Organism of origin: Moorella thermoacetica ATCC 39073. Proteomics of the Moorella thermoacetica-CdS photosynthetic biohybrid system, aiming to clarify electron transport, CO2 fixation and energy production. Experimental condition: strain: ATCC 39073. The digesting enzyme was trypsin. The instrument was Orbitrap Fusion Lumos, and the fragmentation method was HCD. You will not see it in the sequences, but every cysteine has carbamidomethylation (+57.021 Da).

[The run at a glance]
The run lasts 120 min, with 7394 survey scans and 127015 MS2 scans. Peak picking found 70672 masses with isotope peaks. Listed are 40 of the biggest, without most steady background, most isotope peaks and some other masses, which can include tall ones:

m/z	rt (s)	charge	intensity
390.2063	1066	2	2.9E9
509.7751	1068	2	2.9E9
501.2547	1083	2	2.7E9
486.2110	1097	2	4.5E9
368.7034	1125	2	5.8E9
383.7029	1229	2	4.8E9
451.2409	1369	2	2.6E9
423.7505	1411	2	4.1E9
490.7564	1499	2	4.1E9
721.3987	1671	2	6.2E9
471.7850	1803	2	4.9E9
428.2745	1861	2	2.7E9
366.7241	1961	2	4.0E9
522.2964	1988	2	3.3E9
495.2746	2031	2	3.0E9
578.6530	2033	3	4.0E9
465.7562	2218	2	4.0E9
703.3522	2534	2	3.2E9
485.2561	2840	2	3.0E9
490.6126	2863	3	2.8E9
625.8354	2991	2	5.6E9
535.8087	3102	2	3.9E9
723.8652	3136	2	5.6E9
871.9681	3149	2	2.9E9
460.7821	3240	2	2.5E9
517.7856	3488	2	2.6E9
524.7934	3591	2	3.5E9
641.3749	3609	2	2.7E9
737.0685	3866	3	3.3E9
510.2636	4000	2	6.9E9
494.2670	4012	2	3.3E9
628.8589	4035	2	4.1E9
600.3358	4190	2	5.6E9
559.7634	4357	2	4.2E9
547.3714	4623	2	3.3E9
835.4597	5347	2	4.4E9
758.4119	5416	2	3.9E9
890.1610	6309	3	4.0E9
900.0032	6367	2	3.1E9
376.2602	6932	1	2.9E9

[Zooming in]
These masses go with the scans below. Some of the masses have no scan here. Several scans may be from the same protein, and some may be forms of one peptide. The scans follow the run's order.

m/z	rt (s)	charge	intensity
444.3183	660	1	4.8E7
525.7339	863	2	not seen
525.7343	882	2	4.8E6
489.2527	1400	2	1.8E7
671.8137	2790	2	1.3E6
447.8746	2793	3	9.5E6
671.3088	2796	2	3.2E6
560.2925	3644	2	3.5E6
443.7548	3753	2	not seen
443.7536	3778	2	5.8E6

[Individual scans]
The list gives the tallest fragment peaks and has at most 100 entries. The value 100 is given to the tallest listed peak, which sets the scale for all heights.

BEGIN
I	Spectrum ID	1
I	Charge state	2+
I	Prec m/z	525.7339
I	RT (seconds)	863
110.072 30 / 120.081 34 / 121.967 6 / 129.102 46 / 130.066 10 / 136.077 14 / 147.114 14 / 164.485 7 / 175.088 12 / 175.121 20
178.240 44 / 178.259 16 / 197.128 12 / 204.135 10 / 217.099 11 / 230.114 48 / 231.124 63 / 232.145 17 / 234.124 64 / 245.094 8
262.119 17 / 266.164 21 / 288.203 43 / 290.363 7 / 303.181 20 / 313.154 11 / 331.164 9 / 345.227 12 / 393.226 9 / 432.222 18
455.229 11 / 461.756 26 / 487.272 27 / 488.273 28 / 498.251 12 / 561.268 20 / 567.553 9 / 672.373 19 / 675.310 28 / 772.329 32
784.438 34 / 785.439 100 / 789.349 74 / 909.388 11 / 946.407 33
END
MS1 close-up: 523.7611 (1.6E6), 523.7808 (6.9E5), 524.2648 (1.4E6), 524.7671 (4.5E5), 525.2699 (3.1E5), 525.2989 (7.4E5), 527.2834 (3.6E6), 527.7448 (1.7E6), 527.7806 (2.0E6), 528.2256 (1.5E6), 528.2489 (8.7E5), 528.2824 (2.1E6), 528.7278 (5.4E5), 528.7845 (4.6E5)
Putative IDs:
1. NFNNEEAGR 99%
Fragment annotation: 120.081 (Imm-F) | 175.121 (y1) | 232.145 (y2) | 234.124 (a2) | 245.094 (b2-NH3) | 262.119 (b2) | 303.181 (y3) | 432.222 (y4) | 561.268 (y5) | 675.310 (y6) | 772.329 (y7-NH3) | 789.349 (y7)

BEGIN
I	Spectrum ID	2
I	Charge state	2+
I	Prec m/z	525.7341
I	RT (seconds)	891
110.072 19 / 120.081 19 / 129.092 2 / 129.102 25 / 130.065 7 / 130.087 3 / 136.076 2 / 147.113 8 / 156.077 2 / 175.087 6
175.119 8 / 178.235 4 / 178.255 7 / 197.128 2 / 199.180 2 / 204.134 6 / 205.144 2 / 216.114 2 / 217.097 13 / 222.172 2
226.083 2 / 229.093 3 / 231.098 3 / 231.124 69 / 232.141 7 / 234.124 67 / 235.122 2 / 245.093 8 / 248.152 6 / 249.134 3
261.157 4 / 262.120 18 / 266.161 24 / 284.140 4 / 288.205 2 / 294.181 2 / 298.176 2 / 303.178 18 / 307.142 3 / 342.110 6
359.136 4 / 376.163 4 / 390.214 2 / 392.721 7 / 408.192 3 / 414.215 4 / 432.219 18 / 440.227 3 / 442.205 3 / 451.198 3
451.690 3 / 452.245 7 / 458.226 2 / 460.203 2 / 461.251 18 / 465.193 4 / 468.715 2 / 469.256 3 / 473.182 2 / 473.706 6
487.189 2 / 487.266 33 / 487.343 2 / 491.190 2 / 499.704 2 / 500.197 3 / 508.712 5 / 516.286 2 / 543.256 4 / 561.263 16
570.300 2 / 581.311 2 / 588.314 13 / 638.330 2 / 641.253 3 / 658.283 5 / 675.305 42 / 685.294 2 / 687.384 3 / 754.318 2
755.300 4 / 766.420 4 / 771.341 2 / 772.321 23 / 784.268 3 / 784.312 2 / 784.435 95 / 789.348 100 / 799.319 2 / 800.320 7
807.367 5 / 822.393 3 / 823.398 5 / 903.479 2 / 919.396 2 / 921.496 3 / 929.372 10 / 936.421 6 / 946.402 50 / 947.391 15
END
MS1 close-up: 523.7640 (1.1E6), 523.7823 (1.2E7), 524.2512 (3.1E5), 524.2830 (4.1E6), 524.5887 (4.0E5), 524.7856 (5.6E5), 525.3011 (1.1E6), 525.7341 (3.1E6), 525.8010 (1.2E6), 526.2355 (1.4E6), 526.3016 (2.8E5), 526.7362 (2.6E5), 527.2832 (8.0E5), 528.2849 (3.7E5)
The same precursor as scan 1 and at about the same time. The peaks in common include that scan's b2, y1, y2, y3, y4, y5, y6 and y7.
Putative IDs:
1. NFNNEEAGR 99%
Fragment annotation: 120.081 (Imm-F) | 175.119 (y1) | 232.141 (y2) | 234.124 (a2) | 245.093 (b2-NH3) | 262.120 (b2) | 303.178 (y3) | 359.136 (b3-NH3) | 376.163 (b3) | 414.215 (y4-H2O) | 432.219 (y4) | 460.203 (y8-NH3^2+) | 468.715 (y8^2+) | 473.182 (b4-NH3) | 543.256 (y5-H2O) | 561.263 (y5) | 658.283 (y6-NH3) | 675.305 (y6) | 771.341 (y7-H2O) | 772.321 (y7-NH3) | 789.348 (y7) | 919.396 (y8-NH3) | 936.421 (y8)

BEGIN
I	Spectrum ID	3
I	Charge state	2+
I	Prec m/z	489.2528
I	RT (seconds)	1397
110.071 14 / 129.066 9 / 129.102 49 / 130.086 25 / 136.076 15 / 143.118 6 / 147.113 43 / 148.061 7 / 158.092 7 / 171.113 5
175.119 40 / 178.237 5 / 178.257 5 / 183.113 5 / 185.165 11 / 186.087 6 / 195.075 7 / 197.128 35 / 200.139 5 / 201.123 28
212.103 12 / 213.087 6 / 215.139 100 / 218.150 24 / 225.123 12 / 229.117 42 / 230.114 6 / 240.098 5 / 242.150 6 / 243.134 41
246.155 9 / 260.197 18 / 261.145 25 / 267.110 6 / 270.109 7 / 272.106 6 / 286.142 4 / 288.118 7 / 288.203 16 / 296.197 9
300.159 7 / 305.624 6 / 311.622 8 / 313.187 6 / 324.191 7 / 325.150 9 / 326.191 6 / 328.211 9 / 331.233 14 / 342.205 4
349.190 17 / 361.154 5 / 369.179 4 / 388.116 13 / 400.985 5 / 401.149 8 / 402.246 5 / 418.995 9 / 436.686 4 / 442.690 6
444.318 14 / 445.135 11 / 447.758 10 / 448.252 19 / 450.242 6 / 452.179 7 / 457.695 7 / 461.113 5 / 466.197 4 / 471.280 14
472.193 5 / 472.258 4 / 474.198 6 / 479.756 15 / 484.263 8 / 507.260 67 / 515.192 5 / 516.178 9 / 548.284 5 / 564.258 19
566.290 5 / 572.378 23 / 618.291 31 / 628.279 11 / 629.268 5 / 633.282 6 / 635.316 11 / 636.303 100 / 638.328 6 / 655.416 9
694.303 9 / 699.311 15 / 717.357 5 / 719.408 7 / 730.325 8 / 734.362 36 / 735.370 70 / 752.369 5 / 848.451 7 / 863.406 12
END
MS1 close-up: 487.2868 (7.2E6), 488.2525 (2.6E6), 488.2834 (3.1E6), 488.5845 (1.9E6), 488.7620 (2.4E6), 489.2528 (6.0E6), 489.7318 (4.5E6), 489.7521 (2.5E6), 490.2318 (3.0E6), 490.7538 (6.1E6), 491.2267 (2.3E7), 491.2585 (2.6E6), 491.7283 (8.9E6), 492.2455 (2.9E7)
Putative IDs:
1. ELVEGTMAK 99%
Fragment annotation: 129.102 (y1-H2O) | 130.086 (y1-NH3) | 147.113 (y1) | 200.139 (y2-H2O) | 201.123 (y2-NH3) | 215.139 (a2) | 218.150 (y2) | 225.123 (b2-H2O) | 229.117 (int(VE)) | 243.134 (b2) | 270.109 (int(EGT-H2O)) | 286.142 (int(VEG)) | 288.118 (int(EGT)) | 324.191 (b3-H2O) | 342.205 (b3) | 349.190 (y3) | 361.154 (int(GTMA)) | 450.242 (y4) | 507.260 (y5) | 618.291 (y6-H2O) | 636.303 (y6) | 717.357 (y7-H2O) | 735.370 (y7) | 848.451 (y8)
Another precursor seems to contribute: QEM(ox)GALALK, 2+, precursor 488.76. Ions: 260.197 (y2) | 331.233 (y3) | 444.318 (y4) | 572.378 (y6) | 719.408 (y7)

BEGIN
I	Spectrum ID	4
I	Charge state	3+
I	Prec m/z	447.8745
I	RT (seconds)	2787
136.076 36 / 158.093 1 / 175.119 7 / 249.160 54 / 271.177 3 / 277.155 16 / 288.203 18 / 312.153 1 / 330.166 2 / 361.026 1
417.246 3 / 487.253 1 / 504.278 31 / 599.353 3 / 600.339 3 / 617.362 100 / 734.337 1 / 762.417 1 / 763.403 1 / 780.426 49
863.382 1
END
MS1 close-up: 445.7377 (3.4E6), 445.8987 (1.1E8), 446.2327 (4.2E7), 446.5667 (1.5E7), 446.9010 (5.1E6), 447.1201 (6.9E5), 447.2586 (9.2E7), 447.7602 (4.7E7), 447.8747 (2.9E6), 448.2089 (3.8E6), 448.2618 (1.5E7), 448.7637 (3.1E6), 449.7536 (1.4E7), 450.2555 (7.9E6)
Putative IDs:
1. MALYEMQYHR 90%
Fragment annotation: 136.076 (Imm-Y) | 158.093 (y1-NH3) | 175.119 (y1) | 734.337 (y5) | 863.382 (y6)
Another precursor seems to contribute: IYLSEIR, 2+, precursor 447.26. Ions: 277.155 (b2) | 288.203 (y2) | 417.246 (y3) | 504.278 (y4) | 617.362 (y5) | 780.426 (y6)

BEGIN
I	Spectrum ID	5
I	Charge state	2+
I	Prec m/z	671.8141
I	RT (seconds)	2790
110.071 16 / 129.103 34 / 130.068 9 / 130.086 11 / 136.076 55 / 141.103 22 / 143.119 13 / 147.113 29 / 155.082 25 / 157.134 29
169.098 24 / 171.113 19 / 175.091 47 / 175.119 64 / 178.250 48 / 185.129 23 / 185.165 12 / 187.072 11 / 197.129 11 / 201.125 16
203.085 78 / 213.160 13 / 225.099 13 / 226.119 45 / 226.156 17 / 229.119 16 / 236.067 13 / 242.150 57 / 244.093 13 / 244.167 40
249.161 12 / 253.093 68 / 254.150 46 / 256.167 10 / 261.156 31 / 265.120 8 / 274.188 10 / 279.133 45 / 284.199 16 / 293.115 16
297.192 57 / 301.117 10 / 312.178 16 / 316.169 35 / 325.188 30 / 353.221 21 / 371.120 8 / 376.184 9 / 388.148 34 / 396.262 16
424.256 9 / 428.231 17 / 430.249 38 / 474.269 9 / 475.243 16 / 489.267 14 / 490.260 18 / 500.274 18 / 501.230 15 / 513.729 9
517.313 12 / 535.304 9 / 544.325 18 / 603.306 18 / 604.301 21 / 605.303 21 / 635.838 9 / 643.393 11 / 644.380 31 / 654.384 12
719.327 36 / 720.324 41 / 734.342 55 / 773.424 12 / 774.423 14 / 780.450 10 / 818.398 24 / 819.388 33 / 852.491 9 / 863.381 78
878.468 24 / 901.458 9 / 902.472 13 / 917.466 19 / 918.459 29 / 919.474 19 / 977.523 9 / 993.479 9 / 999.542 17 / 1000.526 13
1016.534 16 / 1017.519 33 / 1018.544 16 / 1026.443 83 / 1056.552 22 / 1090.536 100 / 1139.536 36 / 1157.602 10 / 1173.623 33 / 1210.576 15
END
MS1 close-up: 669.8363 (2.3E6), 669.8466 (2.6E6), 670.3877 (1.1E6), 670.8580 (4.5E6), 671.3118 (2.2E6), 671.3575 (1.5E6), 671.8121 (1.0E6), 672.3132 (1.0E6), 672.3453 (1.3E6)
Putative IDs:
1. MALYEMQYHR picked at isotope +1 90%
Fragment annotation: 110.071 (Imm-H) | 136.076 (Imm-Y) | 175.091 (a2) | 175.119 (y1) | 203.085 (b2) | 312.178 (y2) | 316.169 (b3) | 475.243 (y3) | 513.729 (y7^2+) | 603.306 (y4) | 734.342 (y5) | 863.381 (y6) | 1026.443 (y7) | 1139.536 (y8) | 1210.576 (y9)

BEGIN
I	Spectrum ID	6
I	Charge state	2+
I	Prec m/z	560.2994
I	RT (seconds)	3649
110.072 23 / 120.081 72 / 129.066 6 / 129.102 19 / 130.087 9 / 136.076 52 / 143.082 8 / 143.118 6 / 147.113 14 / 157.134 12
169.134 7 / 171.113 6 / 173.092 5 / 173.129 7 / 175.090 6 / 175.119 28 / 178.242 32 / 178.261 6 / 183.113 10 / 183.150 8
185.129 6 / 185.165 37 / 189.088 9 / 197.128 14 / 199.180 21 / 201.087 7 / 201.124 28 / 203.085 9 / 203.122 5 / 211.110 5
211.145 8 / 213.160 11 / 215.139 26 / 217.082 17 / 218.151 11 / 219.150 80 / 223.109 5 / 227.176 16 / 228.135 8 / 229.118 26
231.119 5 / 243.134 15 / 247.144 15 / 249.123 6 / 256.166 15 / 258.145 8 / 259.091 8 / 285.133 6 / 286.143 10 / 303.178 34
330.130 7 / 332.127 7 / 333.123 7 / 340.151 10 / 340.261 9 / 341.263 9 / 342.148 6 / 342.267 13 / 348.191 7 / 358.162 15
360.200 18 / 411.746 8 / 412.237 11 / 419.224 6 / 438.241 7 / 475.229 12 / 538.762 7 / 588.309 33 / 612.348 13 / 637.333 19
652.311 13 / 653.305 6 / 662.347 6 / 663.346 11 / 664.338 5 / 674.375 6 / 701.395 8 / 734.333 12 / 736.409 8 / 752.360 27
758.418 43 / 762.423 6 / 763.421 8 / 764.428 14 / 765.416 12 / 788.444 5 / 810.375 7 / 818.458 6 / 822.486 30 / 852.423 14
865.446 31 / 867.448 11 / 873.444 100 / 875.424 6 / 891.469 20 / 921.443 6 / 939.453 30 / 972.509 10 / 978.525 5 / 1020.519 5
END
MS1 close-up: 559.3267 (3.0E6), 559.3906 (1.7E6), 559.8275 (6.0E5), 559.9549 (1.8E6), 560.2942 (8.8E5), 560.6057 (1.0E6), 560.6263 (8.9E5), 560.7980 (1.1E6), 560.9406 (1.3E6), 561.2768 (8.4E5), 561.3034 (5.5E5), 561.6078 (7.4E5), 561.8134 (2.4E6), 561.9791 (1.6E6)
Putative IDs:
1. FVN(deam)GLLDNAR 90%
Fragment annotation: 120.081 (Imm-F) | 175.119 (y1) | 219.150 (a2) | 247.144 (b2) | 286.143 (y5-NH3^2+) | 360.200 (y3) | 475.229 (y4) | 588.309 (y5) | 701.395 (y6) | 758.418 (y7) | 873.444 (y8) | 972.509 (y9)

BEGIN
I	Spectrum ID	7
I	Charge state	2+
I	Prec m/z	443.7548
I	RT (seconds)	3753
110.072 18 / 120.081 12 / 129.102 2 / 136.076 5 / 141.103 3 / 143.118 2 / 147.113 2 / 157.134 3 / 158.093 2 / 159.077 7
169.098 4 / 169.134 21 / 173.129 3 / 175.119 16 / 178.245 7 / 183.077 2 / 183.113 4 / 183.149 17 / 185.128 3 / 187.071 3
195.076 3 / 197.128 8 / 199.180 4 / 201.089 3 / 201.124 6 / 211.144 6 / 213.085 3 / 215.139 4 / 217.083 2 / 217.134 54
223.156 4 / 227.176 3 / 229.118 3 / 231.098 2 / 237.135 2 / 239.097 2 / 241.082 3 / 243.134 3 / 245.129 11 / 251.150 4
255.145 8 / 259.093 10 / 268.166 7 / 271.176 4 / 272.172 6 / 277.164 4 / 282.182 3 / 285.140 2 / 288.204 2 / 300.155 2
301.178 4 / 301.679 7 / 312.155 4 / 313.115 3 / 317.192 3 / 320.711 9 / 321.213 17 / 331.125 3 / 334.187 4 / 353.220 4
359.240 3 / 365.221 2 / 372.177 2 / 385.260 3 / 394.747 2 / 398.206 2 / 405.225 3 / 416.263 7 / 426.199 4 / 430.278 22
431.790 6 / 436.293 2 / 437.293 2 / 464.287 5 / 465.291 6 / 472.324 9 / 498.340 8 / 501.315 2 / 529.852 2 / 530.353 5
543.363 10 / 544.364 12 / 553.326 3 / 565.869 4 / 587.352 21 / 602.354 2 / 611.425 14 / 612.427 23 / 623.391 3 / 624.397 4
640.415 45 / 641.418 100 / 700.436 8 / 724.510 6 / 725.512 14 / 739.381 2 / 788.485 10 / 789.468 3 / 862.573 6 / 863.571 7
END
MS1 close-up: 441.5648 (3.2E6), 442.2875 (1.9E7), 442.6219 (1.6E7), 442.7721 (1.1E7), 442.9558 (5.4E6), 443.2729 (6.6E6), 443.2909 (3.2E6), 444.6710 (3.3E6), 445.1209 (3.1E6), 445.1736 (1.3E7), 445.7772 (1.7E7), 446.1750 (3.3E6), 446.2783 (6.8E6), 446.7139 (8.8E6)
Putative IDs:
1. DAIDAIIR 90%
Fragment annotation: 158.093 (y1-NH3) | 159.077 (a2) | 175.119 (y1) | 187.071 (b2) | 271.176 (y2-NH3) | 288.204 (y2) | 300.155 (b3) | 472.324 (y4) | 587.352 (y5) | 700.436 (y6)

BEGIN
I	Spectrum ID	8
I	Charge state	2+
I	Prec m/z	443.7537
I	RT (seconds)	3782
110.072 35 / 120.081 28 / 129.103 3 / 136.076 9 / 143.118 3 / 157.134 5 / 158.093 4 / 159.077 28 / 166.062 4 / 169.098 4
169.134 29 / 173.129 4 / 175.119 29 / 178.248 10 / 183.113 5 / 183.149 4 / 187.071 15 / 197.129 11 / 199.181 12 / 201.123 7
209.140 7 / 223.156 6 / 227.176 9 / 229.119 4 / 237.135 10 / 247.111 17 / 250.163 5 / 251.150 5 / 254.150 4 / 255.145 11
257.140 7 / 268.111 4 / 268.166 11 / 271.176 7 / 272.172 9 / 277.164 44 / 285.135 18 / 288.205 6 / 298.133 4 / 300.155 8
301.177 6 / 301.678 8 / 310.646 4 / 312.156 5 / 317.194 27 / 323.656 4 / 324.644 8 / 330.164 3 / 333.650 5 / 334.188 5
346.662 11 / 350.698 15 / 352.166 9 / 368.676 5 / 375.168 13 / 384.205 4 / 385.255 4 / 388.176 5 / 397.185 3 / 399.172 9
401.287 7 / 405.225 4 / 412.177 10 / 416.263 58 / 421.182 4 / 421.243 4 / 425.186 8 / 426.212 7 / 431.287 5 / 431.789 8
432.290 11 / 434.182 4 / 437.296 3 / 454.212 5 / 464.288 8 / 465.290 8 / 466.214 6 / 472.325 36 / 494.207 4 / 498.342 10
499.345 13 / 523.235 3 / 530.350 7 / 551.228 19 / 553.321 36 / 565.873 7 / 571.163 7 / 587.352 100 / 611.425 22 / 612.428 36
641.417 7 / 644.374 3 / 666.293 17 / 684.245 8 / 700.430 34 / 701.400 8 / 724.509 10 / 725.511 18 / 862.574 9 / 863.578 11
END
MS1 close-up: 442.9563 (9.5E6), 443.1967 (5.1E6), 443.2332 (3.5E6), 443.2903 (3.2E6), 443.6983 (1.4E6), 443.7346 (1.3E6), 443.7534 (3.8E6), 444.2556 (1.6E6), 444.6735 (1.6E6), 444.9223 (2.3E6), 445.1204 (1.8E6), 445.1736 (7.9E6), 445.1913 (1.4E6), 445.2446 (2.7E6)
Same precursor as scan 7 and at about the same time. Shared peaks include that scan's b2, b3, y1, y2, y4, y5 and y6.
Putative IDs:
1. DAIDAIIR 99%
Fragment annotation: 158.093 (y1-NH3) | 159.077 (a2) | 175.119 (y1) | 187.071 (b2) | 271.176 (y2-NH3) | 288.205 (y2) | 300.155 (b3) | 401.287 (y3) | 472.325 (y4) | 587.352 (y5) | 700.430 (y6)

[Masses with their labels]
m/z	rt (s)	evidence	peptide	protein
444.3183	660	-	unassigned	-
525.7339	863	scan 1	NFNNEEAGR	nusB
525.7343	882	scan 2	NFNNEEAGR	nusB
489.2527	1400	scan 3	ELVEGTMAK	nusB
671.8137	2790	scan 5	MALYEMQYHR picked at isotope +1	nusB
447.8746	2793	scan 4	MALYEMQYHR	nusB
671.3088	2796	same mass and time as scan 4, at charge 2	MALYEMQYHR	nusB
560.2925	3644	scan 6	FVN(deam)GLLDNAR	nusB
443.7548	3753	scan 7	DAIDAIIR	nusB
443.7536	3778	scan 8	DAIDAIIR	nusB

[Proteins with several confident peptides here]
- Scans 1, 2, 3, 4, 5, 6, 7 and 8: 5 peptides of Transcription antitermination protein NusB (nusB, Q2RIA9). These scans cover residues 47-55, 57-64, 85-94 and 111-129 of its 145 residues.